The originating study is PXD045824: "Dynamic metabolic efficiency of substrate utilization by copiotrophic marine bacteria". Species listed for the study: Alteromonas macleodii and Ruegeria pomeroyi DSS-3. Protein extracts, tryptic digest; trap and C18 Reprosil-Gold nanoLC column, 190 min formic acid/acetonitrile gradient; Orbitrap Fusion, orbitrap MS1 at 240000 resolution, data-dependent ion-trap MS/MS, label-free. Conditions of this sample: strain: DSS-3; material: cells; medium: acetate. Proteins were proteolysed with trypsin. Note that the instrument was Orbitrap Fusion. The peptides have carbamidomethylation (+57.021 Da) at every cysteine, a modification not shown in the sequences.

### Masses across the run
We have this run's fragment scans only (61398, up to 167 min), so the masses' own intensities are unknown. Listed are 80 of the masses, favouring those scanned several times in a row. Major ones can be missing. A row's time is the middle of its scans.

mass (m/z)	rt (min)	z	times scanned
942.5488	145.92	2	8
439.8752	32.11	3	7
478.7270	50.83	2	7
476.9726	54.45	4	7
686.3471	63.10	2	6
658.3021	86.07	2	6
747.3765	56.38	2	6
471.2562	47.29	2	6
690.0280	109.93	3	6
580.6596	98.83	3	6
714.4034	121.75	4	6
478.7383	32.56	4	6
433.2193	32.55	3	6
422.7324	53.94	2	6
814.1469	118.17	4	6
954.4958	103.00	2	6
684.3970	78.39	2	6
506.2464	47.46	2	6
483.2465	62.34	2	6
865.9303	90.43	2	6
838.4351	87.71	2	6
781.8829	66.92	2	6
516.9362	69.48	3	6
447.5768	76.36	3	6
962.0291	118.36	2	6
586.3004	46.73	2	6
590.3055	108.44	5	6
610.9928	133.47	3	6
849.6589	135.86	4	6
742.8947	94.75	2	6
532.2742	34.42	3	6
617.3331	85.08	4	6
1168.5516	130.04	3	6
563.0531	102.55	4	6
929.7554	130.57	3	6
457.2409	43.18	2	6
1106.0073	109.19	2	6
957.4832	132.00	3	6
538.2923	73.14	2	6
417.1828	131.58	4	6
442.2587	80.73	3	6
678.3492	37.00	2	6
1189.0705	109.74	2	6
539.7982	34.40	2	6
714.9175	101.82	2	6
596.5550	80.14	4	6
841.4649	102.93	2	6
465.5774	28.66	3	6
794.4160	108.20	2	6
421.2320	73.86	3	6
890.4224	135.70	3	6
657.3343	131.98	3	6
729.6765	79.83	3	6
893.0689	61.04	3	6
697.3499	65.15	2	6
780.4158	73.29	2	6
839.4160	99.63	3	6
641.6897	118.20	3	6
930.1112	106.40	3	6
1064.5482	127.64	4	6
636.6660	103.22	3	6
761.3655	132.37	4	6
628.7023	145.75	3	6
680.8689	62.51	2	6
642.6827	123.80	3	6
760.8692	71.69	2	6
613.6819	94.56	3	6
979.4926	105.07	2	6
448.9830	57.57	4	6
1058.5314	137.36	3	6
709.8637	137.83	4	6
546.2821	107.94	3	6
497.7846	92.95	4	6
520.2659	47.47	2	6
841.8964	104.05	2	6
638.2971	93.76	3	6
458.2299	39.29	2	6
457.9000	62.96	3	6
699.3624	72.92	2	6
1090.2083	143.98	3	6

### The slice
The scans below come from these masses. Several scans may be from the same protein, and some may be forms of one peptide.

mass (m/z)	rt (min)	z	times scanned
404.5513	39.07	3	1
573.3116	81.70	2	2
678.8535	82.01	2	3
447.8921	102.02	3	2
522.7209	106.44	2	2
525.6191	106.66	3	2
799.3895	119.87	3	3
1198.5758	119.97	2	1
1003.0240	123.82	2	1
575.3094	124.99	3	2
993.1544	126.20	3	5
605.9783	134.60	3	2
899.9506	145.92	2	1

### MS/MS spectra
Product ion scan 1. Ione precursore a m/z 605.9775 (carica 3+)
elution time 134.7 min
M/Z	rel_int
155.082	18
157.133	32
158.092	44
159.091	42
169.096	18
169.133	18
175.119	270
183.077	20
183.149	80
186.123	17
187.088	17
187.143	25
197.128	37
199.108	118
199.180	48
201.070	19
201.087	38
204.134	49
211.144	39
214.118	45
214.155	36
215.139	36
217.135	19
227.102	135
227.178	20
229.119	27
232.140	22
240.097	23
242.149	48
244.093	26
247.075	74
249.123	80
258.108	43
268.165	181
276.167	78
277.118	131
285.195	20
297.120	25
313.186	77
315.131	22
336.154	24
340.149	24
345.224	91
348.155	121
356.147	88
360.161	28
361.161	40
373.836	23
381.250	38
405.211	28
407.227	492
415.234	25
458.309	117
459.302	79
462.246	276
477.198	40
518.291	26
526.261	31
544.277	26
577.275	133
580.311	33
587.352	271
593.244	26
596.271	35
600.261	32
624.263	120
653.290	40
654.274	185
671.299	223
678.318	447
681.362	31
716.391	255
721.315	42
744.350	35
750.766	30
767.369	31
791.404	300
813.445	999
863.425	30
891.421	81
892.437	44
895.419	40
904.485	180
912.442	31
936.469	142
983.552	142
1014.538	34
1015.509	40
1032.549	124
Candidate: QEVENALQIITDTWR 0.99
Matched peaks: y1 175.119 | y3 462.246 | y4 577.275 | y5 678.318 | y6 791.404 | y7 904.485 | y8 1032.549 | b2 258.108 | b5 600.261 | b6 671.299 | b8 912.442 | y1-NH3 158.092 | y8-H2O 1014.538 | b2-H2O 240.097 | b3-NH3 340.149 | b6-H2O 653.290 | b6-NH3 654.274 | b8-NH3 895.419 | internal ENA-H2O 297.120 | internal ALQ 313.186 | internal ENA 315.131 | Imm-W 159.091
Likely also present: FEAEFPLGLPEELGLR, 3+, precursor 606.32. Ions: b2 277.118 | y3 345.224 | b3 348.155 | y4 458.309 | b4 477.198 | y5 587.352 | b5 624.263 | y6 716.391 | b6 721.315 | y7 813.445 | b8 891.421 | y9 983.552

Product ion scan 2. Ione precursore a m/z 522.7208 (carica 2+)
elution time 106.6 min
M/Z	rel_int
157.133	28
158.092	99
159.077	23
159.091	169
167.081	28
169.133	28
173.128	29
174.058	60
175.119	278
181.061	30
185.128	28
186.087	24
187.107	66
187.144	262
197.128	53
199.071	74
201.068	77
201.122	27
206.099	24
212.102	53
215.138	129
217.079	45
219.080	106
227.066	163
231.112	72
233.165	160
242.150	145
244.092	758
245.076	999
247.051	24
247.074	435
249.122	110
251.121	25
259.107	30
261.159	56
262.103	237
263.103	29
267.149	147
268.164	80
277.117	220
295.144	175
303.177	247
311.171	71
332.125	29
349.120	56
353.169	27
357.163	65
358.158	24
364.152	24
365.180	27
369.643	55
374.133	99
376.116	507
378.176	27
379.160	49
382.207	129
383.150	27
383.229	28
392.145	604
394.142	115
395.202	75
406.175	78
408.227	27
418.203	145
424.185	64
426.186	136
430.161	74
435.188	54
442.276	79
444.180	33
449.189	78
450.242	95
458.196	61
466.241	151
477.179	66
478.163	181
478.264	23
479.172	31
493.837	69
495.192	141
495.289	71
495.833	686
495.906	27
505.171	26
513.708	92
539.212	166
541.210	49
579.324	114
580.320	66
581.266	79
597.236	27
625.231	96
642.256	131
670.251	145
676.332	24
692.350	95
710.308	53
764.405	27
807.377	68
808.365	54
Candidate: MDEFFIQD 0.90
Matched peaks: y2 262.103 | b2 247.074 | b3 376.116 | b5 670.251 | y2-H2O 244.092 | y2-NH3 245.076 | y3-NH3 358.158 | b4-H2O 505.171 | a2 219.080 | a5 642.256 | p-H2O 2+ 513.708 | internal DEF-H2O 374.133 | internal DEF 392.145 | internal EFF-H2O 406.175 | internal FFI 408.227 | internal EFF 424.185 | internal DEFF 539.212
Likely also present: NPVAIVFDEYDAGR, 3+, precursor 522.59. Ions: y1 175.119 | b2 212.102 | y3 303.177 | b3 311.171 | b4 382.207 | y4 418.203 | b5 495.289 | y5 581.266 | y6 710.308

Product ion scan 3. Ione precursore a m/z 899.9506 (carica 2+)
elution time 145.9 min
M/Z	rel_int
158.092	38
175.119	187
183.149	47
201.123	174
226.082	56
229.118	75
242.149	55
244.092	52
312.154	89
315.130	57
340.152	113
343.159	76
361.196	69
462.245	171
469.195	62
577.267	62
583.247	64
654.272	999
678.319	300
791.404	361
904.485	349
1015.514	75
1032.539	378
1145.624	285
Relative to scan 1, this peptide measures about 17.02 Da lighter. Shared peaks include scan 1's y1, y3, y4, y5, y6, y7 and y8. Shifted by that mass: scan 1's b5 to 583.247, b6 to 654.272.
Candidate: (pyro)-QEVENALQIITDTWR 0.99
Matched peaks: y1 175.119 | y2 361.196 | y3 462.245 | y4 577.267 | y5 678.319 | y6 791.404 | y7 904.485 | y8 1032.539 | y9 1145.624 | b3 340.152 | b4 469.195 | b5 583.247 | b6 654.272 | y1-NH3 158.092 | y8-NH3 1015.514 | a3 312.154 | internal EV-CO 201.123 | internal EN-H2O 226.082 | internal EV 229.118 | internal LQ 242.149 | internal EN 244.092 | internal ENA 315.130 | internal VEN 343.159

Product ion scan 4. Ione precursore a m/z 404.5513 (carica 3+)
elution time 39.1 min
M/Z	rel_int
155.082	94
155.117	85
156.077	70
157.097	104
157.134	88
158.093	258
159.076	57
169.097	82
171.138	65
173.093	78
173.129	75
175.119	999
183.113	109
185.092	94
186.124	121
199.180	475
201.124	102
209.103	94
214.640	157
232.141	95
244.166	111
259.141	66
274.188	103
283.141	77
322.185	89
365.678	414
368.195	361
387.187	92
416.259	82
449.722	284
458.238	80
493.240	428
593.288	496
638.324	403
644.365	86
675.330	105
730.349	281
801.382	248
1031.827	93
Candidate: LLSPAHSETTR 0.99
Matched peaks: y1 175.119 | y5 593.288 | y6 730.349 | y6 2+ 365.678 | y7 801.382 | y8 2+ 449.722 | y9 2+ 493.240 | y1-NH3 158.093 | y2-NH3 259.141 | a2 199.180 | internal SP-CO 157.097 | internal PA 169.097 | internal LS-CO 173.129 | internal LS-H2O 183.113 | internal SP 185.092 | internal LS 201.124 | internal AH 209.103

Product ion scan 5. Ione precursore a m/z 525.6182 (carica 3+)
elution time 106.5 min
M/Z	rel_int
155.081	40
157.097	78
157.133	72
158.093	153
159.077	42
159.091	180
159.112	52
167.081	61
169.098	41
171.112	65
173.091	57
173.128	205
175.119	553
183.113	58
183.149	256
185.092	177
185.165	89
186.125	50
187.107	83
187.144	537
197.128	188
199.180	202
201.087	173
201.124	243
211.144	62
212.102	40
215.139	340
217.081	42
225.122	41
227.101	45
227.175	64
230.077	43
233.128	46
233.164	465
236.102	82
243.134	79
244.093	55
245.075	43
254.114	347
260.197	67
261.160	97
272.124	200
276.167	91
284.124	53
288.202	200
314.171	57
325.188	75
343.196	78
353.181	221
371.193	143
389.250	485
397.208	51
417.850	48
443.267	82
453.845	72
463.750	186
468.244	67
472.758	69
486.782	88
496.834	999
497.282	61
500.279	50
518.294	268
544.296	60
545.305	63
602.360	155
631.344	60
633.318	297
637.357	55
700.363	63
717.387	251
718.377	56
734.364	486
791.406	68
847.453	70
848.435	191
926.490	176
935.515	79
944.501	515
Candidate: LFPSSVPLTDELTR 0.99
Matched peaks: y1 175.119 | y2 276.167 | y3 389.250 | y4 518.294 | y5 633.318 | y6 734.364 | y7 847.453 | y8 944.501 | y8 2+ 472.758 | b2 261.160 | b6 631.344 | y1-NH3 158.093 | y3-H2O 2+ 186.125 | y4-H2O 500.279 | y8-H2O 926.490 | y8-H2O 2+ 463.750 | a2 233.164 | internal PSS-H2O 254.114 | internal PSS 272.124 | internal PSSV 371.193 | internal PSSVP 468.244

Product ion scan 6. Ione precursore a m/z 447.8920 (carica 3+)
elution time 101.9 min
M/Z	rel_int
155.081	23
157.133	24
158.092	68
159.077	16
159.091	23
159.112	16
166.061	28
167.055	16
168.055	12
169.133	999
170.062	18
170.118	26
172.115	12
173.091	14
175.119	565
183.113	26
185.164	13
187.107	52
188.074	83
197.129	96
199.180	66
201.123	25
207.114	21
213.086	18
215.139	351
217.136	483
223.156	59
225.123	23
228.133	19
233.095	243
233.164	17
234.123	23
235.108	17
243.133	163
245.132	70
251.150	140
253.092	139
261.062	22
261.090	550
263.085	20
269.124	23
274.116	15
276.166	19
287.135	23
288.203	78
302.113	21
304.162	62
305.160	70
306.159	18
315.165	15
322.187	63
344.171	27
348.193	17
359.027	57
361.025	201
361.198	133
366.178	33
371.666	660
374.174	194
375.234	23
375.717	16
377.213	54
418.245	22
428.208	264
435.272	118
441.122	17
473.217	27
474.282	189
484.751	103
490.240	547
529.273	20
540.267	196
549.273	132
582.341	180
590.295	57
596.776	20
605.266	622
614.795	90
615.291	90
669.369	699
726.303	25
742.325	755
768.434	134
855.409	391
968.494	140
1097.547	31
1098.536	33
Candidate: LMELLHDWER 0.99
Matched peaks: y1 175.119 | y2 304.162 | y3 490.240 | y4 605.266 | y5 742.325 | y5 2+ 371.666 | y6 855.409 | y6 2+ 428.208 | y7 968.494 | y7 2+ 484.751 | y8 2+ 549.273 | y9 2+ 614.795 | b2 245.132 | b3 374.174 | y1-NH3 158.092 | y2-NH3 287.135 | y3-NH3 473.217 | y8-H2O 2+ 540.267 | a2 217.136 | internal EL-CO 215.139 | internal LH-CO 223.156 | internal EL-H2O 225.123 | internal ME-CO 233.095 | internal EL 243.133 | internal LH 251.150 | internal HD 253.092 | internal ME 261.090 | internal DW-CO 274.116 | internal DW 302.113 | internal LHD 366.178 | Imm-W 159.091 | y9 2+ 13C 615.291
Likely also present: GAVSFLFR, 2+, precursor 448.75. Ions: b3 228.133 | b4 315.165 | y2 322.187 | y3 435.272 | y4 582.341 | y5 669.369 | y6 768.434

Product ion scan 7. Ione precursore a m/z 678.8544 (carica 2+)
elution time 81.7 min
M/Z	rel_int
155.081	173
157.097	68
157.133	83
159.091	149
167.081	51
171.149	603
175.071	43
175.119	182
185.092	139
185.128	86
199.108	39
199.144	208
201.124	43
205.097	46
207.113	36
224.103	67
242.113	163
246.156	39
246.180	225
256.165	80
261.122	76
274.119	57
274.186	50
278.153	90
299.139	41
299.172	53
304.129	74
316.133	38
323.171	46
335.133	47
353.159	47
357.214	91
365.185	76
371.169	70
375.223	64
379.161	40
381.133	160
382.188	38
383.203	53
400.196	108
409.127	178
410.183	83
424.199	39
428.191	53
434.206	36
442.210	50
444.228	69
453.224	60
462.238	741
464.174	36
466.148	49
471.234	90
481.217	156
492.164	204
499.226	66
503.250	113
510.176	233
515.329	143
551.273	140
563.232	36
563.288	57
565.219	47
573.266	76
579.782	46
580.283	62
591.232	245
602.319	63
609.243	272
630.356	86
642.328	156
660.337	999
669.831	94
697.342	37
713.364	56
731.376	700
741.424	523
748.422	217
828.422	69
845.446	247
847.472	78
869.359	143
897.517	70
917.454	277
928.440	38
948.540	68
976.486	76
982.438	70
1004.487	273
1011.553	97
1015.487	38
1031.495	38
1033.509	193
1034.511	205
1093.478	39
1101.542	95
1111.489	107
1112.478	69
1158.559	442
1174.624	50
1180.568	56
Candidate: VVGPSWAPTPSMK 0.99
Matched peaks: y2 278.153 | y3 365.185 | y4 462.238 | y5 563.288 | y6 660.337 | y7 731.376 | y8 917.454 | y9 1004.487 | y10 1101.542 | y10 2+ 551.273 | y11 1158.559 | y11 2+ 579.782 | b2 199.144 | b3 256.165 | y4-H2O 444.228 | y6-H2O 642.328 | y7-H2O 713.364 | a2 171.149 | internal GP 155.081 | internal VG 157.097 | internal PS-H2O 167.081 | internal PS 185.092 | internal PT 199.108 | internal GPS-H2O 224.103 | internal GPS 242.113 | internal SW 274.119 | internal PSM 316.133 | internal PSW-H2O 353.159 | internal PSW 371.169 | internal GPSW 428.191 | internal PSWA 442.210 | Imm-W 159.091 | y11 2+ 13C 580.283
Likely also present: SSFGMNTDQLVR, 2+, precursor 677.82. Ions: b2 175.071 | y1 175.119 | y2 274.186 | b4 379.161 | y4 515.329 | y5 630.356 | y7 845.446 | y8 976.486 | y9 1033.509

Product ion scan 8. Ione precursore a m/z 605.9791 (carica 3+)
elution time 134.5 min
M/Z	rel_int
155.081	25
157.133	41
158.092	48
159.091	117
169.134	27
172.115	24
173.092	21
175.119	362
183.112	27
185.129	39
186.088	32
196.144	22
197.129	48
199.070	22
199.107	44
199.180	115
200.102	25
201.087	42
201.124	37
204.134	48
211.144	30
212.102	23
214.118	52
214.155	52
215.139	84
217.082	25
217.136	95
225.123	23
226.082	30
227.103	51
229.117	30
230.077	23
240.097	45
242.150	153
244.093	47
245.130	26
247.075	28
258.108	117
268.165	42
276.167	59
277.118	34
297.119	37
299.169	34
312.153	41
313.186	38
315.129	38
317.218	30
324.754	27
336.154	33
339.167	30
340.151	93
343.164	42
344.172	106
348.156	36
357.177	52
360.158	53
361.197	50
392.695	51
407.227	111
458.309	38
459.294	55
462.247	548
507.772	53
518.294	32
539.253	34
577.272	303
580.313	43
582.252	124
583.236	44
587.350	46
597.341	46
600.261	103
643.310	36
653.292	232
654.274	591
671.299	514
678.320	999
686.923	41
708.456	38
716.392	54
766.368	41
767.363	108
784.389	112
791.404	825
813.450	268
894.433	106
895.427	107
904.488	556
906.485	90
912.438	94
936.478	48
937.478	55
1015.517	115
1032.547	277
Same precursor as scan 1 and at about the same time. Recurring here: scan 1's b8, y1, y3, y4, y5, y6, y7 and y8.
Candidate: QEVENALQIITDTWR 0.99
Matched peaks: y1 175.119 | y2 361.197 | y3 462.247 | y4 577.272 | y5 678.320 | y6 791.404 | y7 904.488 | y8 1032.547 | b2 258.108 | b3 357.177 | b5 600.261 | b6 671.299 | b7 784.389 | b8 912.438 | y1-NH3 158.092 | y2-NH3 344.172 | y8-NH3 1015.517 | y8-H2O 2+ 507.772 | b2-H2O 240.097 | b3-H2O 339.167 | b3-NH3 340.151 | b5-H2O 582.252 | b5-NH3 583.236 | b6-H2O 653.292 | b6-NH3 654.274 | b7-H2O 766.368 | b7-NH3 767.363 | b8-H2O 894.433 | internal AL-CO 157.133 | internal AL 185.129 | internal NA 186.088 | internal IT-H2O 197.129 | internal TD-H2O 199.070 | internal EV-CO 201.124 | internal LQ-CO 214.155 | internal IT 215.139 | internal TD 217.082 | internal EN-H2O 226.082 | internal EV 229.117 | internal LQ 242.150 | internal EN 244.093 | internal ENA-H2O 297.119 | internal NAL 299.169 | internal ALQ 313.186 | internal ENA 315.129 | internal VEN 343.164 | Imm-W 159.091
Likely also present: FEAEFPLGLPEELGLR, 3+, precursor 606.32. Ions: b2 277.118 | b3 348.156 | y4 458.309 | y5 587.350 | y6 716.392 | y7 813.450

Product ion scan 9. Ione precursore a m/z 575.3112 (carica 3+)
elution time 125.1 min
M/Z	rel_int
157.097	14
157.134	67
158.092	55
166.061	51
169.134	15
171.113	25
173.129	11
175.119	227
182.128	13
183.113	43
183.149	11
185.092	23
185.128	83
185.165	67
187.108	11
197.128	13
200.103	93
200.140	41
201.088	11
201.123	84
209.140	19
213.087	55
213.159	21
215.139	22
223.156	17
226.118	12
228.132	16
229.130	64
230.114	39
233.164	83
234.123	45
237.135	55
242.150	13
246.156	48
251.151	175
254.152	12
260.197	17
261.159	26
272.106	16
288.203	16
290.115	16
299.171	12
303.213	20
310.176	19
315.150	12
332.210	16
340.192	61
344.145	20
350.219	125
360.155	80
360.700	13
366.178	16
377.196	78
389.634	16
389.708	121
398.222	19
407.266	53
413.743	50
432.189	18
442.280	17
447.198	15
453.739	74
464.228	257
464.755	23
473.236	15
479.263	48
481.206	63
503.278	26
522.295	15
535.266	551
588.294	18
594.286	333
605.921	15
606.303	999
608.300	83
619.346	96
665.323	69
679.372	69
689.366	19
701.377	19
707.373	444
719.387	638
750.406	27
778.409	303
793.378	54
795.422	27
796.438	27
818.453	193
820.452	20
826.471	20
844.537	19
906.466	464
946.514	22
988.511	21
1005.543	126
Candidate: IHVEDIAQVLAASMAR 0.90
Matched peaks: y1 175.119 | y2 246.156 | y3 377.196 | y4 464.228 | y5 535.266 | y6 606.303 | y7 719.387 | y8 818.453 | y9 946.514 | b2 251.151 | b3 350.219 | b4 479.263 | b5 594.286 | b6 707.373 | b7 778.409 | b7 2+ 389.708 | b8 906.466 | b8 2+ 453.739 | b9 1005.543 | y1-NH3 158.092 | y2-NH3 229.130 | y4-NH3 447.198 | y6-H2O 588.294 | y7-H2O 701.377 | y9-H2O 2+ 464.755 | b3-H2O 332.210 | b6-H2O 689.366 | b9-NH3 988.511 | a2 223.156 | a6 679.372 | internal IA-CO 157.134 | internal IA 185.128 | internal VL-CO 185.165 | internal AQ 200.103 | internal QV-CO 200.140 | internal HV-CO 209.140 | internal VL 213.159 | internal QV 228.132 | internal AAS 230.114 | internal HV 237.135 | internal ASM-H2O 272.106 | internal ASM 290.115 | internal AQV 299.171 | internal VED 344.145 | internal HVE 366.178 | internal HVED 481.206

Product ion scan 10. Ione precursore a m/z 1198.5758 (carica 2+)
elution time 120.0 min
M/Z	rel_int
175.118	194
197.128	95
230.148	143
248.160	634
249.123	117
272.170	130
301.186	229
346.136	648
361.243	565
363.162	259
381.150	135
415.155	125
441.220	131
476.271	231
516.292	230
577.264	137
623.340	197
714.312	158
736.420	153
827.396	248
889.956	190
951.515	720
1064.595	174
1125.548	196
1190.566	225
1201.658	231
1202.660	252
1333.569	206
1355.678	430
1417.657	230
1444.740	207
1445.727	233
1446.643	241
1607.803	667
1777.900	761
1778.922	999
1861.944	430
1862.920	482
Candidate: SSNGCIGLYNEHISQLFDLTK 0.99
Matched peaks: y2 248.160 | y3 361.243 | y4 476.271 | y5 623.340 | y6 736.420 | y8 951.515 | y9 1064.595 | y10 1201.658 | y12 1444.740 | y13 1607.803 | y15 1777.900 | b4 346.136 | y2-H2O 230.148 | b13-H2O 2+ 714.312 | internal NEH 381.150 | y10 13C 1202.660

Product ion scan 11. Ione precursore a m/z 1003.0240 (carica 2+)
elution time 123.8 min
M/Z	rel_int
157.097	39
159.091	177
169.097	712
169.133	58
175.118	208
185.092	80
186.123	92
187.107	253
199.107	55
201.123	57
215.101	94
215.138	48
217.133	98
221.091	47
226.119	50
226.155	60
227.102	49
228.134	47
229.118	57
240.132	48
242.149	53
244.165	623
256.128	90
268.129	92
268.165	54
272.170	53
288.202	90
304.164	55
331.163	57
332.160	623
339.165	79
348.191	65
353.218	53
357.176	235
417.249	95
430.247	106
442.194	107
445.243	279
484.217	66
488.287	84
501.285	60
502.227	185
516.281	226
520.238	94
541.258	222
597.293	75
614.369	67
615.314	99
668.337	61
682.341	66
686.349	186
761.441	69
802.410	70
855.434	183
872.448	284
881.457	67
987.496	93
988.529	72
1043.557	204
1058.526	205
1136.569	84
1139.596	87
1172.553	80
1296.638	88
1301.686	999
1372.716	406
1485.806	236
Candidate: TSPAYLAPTDQVFLAWPK 0.99
Matched peaks: y2 244.165 | y3 430.247 | y4 501.285 | y5 614.369 | y6 761.441 | y11 1301.686 | y12 1372.716 | y13 1485.806 | b4 357.176 | b5 520.238 | y2-H2O 226.155 | b3-H2O 268.129 | b4-H2O 339.165 | b5-H2O 502.227 | b6-H2O 615.314 | b7-H2O 686.349 | internal SPA 256.128 | internal PAY 332.160 | internal AYL 348.191 | internal PTDQ 442.194 | internal PAYL 445.243 | internal QVFL 488.287 | internal PAYLA 516.281 | internal PTDQV 541.258 | Imm-W 159.091

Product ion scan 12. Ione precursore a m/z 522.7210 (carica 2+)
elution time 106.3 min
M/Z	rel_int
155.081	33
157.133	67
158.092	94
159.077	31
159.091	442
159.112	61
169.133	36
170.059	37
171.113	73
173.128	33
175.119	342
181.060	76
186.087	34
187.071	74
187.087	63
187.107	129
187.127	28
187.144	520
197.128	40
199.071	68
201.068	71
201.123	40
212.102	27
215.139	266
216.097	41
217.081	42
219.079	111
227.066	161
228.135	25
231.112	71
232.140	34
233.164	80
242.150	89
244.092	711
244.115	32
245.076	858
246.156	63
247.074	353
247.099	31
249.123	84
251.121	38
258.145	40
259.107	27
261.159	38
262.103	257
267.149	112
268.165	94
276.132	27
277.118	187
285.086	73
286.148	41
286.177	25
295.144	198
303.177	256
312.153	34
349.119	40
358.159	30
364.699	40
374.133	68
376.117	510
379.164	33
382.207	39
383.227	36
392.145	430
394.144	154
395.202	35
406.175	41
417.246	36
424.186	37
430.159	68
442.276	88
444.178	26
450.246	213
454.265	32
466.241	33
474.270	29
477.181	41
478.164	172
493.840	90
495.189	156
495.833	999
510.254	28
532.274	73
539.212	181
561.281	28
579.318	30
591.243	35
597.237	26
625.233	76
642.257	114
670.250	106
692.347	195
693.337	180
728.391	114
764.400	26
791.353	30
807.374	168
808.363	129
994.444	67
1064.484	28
Same precursor as scan 2 and at about the same time. The peaks in common include that scan's b2, b3, b5 and y2.
Candidate: MDEFFIQD 0.85; or anything else 0.15
Matched peaks: y2 262.103 | b2 247.074 | b3 376.117 | b5 670.250 | y2-H2O 244.092 | y2-NH3 245.076 | y3-NH3 358.159 | a2 219.079 | a5 642.257 | internal DEF-H2O 374.133 | internal DEF 392.145 | internal EFF-H2O 406.175 | internal EFF 424.186 | internal DEFF 539.212
Likely also present: TLVSVAWDGGQFGAR, 3+, precursor 521.93. Ions: y1 175.119 | b2 215.139 | y2 246.156 | y3 303.177 | y4 450.246 | y7 692.347 | y8 807.374 | y10 1064.484

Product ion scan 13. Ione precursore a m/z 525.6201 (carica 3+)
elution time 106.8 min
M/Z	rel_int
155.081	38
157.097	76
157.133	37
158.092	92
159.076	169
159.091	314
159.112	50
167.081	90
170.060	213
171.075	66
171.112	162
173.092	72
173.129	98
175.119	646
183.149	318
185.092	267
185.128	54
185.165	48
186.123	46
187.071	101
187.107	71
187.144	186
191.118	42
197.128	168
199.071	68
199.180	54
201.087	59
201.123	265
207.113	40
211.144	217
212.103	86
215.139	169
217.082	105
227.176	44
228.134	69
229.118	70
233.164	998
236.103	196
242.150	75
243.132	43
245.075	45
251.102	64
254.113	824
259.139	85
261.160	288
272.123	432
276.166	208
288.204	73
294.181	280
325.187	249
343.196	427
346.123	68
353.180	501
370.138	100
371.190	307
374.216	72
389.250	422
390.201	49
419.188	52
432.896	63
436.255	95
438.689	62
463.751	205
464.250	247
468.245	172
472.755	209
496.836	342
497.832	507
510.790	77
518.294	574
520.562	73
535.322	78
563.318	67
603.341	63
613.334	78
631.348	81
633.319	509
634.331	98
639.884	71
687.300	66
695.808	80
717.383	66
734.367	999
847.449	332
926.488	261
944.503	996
Same precursor as scan 5 and at about the same time. Shared peaks include scan 5's y2, y3, y4, y5, y6, y7, y8 and y8 2+.
Candidate: LFPSSVPLTDELTR 0.99
Matched peaks: y1 175.119 | y2 276.166 | y3 389.250 | y4 518.294 | y5 633.319 | y6 734.367 | y7 847.449 | y8 944.503 | y8 2+ 472.755 | b2 261.160 | b6 631.348 | y1-NH3 158.092 | y2-NH3 259.139 | y3-H2O 2+ 186.123 | y8-H2O 926.488 | y8-H2O 2+ 463.751 | b6-H2O 613.334 | a2 233.164 | internal PS-CO 157.097 | internal SV-CO 159.112 | internal PS-H2O 167.081 | internal PL-CO 183.149 | internal PS 185.092 | internal SV 187.107 | internal LT-CO 187.144 | internal VP 197.128 | internal TD-H2O 199.071 | internal PL 211.144 | internal LT 215.139 | internal TD 217.082 | internal EL 243.132 | internal DE 245.075 | internal PSS-H2O 254.113 | internal PSS 272.123 | internal TDE 346.123 | internal PSSV 371.190 | internal FPSS 419.188 | internal PSSVP 468.245

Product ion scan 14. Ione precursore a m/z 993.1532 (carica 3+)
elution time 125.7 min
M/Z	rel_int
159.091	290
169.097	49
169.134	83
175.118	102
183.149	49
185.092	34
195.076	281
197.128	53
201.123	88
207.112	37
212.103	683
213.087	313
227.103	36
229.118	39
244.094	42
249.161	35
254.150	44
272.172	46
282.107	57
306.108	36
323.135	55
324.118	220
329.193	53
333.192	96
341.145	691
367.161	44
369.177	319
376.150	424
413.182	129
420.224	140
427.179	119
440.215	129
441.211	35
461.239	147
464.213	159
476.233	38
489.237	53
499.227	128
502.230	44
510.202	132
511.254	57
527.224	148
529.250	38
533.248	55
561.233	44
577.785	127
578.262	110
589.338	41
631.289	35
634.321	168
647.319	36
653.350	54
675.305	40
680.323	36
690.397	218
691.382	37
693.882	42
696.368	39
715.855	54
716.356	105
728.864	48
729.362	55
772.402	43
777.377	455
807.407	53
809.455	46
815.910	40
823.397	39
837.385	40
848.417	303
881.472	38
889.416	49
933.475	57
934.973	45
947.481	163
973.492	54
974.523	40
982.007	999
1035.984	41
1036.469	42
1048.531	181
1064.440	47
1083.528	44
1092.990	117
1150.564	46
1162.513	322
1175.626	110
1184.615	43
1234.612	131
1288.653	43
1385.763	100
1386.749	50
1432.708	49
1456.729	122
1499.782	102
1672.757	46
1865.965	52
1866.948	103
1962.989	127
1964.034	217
Candidate: NPEWPDYIPPGPDNPLGTHALYLSWK 0.90
Matched peaks: y2 333.192 | y3 420.224 | y5 696.368 | y6 809.455 | y10 1175.626 | y12 1385.763 | y13 1499.782 | y17 1865.965 | y17 2+ 933.475 | y18 1962.989 | y18 2+ 982.007 | b2 212.103 | b3 341.145 | b4 527.224 | y18-NH3 2+ 973.492 | b2-NH3 195.076 | b3-H2O 323.135 | b3-NH3 324.118 | b4-NH3 510.202 | a4 499.227 | internal PGPD 367.161 | internal PDY 376.150 | internal PEW 413.182 | internal DNPL 440.215 | internal PPGPD 464.213 | internal PDYI 489.237 | Imm-W 159.091

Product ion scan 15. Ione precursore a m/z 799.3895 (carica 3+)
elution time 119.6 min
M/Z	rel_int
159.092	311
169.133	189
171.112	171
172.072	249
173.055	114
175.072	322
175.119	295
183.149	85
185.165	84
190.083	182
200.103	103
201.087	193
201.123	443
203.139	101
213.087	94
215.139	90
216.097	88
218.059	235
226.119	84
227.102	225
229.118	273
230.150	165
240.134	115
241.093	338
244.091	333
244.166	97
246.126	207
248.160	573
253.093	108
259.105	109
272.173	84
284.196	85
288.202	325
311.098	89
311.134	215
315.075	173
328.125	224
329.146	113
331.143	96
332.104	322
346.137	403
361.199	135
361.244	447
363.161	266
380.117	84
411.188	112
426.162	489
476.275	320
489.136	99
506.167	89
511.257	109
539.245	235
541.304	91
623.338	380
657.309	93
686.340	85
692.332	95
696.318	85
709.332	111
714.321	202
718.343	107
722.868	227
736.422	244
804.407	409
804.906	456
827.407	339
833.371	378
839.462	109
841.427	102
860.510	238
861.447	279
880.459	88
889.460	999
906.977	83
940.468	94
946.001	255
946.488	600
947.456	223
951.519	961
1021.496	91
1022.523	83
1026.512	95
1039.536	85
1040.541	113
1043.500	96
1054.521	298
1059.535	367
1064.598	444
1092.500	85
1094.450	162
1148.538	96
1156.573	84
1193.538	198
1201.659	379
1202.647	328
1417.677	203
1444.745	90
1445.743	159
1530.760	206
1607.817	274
The same neutral mass as scan 10, at another charge and at about the same time. The peaks in common include scan 10's y4, y5, y6, y8, y9, y10, y12 and y13.
Candidate: SSNGCIGLYNEHISQLFDLTK 0.99
Matched peaks: y2 248.160 | y3 361.244 | y4 476.275 | y5 623.338 | y6 736.422 | y8 951.519 | y9 1064.598 | y10 1201.659 | y12 1444.745 | y12 2+ 722.868 | y13 1607.817 | y13 2+ 804.407 | y15 2+ 889.460 | y16 2+ 946.001 | y18 2+ 1054.521 | b2 175.072 | b4 346.137 | b5 506.167 | y2-H2O 230.150 | y15-H2O 2+ 880.459 | b4-H2O 328.125 | b5-NH3 489.136 | b13-H2O 2+ 714.321 | internal SNG-H2O 241.093 | internal SNG 259.105 | internal IGL 284.196 | internal GCI 331.143 | internal NGC 332.104 | y13 2+ 13C 804.906

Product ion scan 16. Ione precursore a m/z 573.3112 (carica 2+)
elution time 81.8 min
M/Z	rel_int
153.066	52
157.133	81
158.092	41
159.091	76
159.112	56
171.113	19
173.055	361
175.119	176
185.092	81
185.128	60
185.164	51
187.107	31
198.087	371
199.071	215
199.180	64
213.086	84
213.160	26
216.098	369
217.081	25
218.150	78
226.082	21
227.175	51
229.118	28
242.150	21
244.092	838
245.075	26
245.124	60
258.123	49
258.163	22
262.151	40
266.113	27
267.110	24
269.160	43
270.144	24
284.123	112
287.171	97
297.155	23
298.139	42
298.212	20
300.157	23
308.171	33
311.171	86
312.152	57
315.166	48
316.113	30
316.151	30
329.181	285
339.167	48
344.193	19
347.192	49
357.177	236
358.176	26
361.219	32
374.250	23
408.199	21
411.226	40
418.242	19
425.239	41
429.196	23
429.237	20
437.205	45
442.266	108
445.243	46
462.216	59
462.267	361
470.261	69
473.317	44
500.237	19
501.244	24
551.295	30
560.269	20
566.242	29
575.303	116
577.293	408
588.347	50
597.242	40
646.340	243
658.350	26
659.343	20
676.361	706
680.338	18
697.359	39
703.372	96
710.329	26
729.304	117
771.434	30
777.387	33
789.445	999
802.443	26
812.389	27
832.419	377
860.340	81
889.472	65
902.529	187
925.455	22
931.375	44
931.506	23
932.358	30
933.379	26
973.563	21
Candidate: N(deam)GAILVDTVSR 0.99
Matched peaks: y1 175.119 | y2 262.151 | y3 361.219 | y4 462.267 | y5 577.293 | y6 676.361 | y7 789.445 | y8 902.529 | y9 973.563 | b2 173.055 | b3 244.092 | b4 357.177 | b5 470.261 | y1-NH3 158.092 | y2-NH3 245.124 | y3-NH3 344.193 | y4-NH3 445.243 | y5-NH3 560.269 | y6-H2O 658.350 | y7-H2O 771.434 | b3-H2O 226.082 | b4-H2O 339.167 | a3 216.098 | a4 329.181 | a5 442.266 | internal AI-CO 157.133 | internal VS-CO 159.112 | internal AI 185.128 | internal LV-CO 185.164 | internal VS 187.107 | internal DT-H2O 199.071 | internal IL-CO 199.180 | internal LV 213.160 | internal DT 217.081 | internal IL 227.175 | internal GAI 242.150 | internal VDT-H2O 298.139 | internal AIL 298.212 | internal VDT 316.151

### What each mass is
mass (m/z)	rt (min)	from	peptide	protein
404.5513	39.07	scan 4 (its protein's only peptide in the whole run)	LLSPAHSETTR	xdhC (rests on one peptide)
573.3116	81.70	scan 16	N(deam)GAILVDTVSR	ErfK/YbiS/YcfS/YnhG family protein/Tat domain protein (Q5LWL8)
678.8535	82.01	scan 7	VVGPSWAPTPSMK	ErfK/YbiS/YcfS/YnhG family protein/Tat domain protein (Q5LWL8)
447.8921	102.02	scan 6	LMELLHDWER	Oligopeptide ABC transporter, periplasmic oligopeptide-binding protein (Q5LVY4)
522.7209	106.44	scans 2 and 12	MDEFFIQD	Oligopeptide ABC transporter, periplasmic oligopeptide-binding protein (Q5LVY4)
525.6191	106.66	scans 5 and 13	LFPSSVPLTDELTR	ErfK/YbiS/YcfS/YnhG family protein/Tat domain protein (Q5LWL8)
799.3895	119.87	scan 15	SSNGCIGLYNEHISQLFDLTK	ErfK/YbiS/YcfS/YnhG family protein/Tat domain protein (Q5LWL8)
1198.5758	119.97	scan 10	SSNGCIGLYNEHISQLFDLTK	ErfK/YbiS/YcfS/YnhG family protein/Tat domain protein (Q5LWL8)
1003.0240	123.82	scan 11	TSPAYLAPTDQVFLAWPK	Oligopeptide ABC transporter, periplasmic oligopeptide-binding protein (Q5LVY4)
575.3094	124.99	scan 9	IHVEDIAQVLAASMAR	-
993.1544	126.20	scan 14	NPEWPDYIPPGPDNPLGTHALYLSWK	ErfK/YbiS/YcfS/YnhG family protein/Tat domain protein (Q5LWL8)
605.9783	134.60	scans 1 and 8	QEVENALQIITDTWR	Oligopeptide ABC transporter, periplasmic oligopeptide-binding protein (Q5LVY4)
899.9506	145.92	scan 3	(pyro)-QEVENALQIITDTWR	Oligopeptide ABC transporter, periplasmic oligopeptide-binding protein (Q5LVY4)

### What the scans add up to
- Scans 1, 2, 3, 6, 8, 11 and 12: 4 peptides of Oligopeptide ABC transporter, periplasmic oligopeptide-binding protein (SPO0560, Q5LVY4). These scans cover residues 463-477, 519-536, 559-568 and 631-638 of its 638 residues.
- Scans 5, 7, 10, 13, 14, 15 and 16: 5 peptides of ErfK/YbiS/YcfS/YnhG family protein/Tat domain protein (SPO0075, Q5LWL8). These scans cover residues 76-86, 100-113, 123-135, 138-163 and 180-200 of its 208 residues.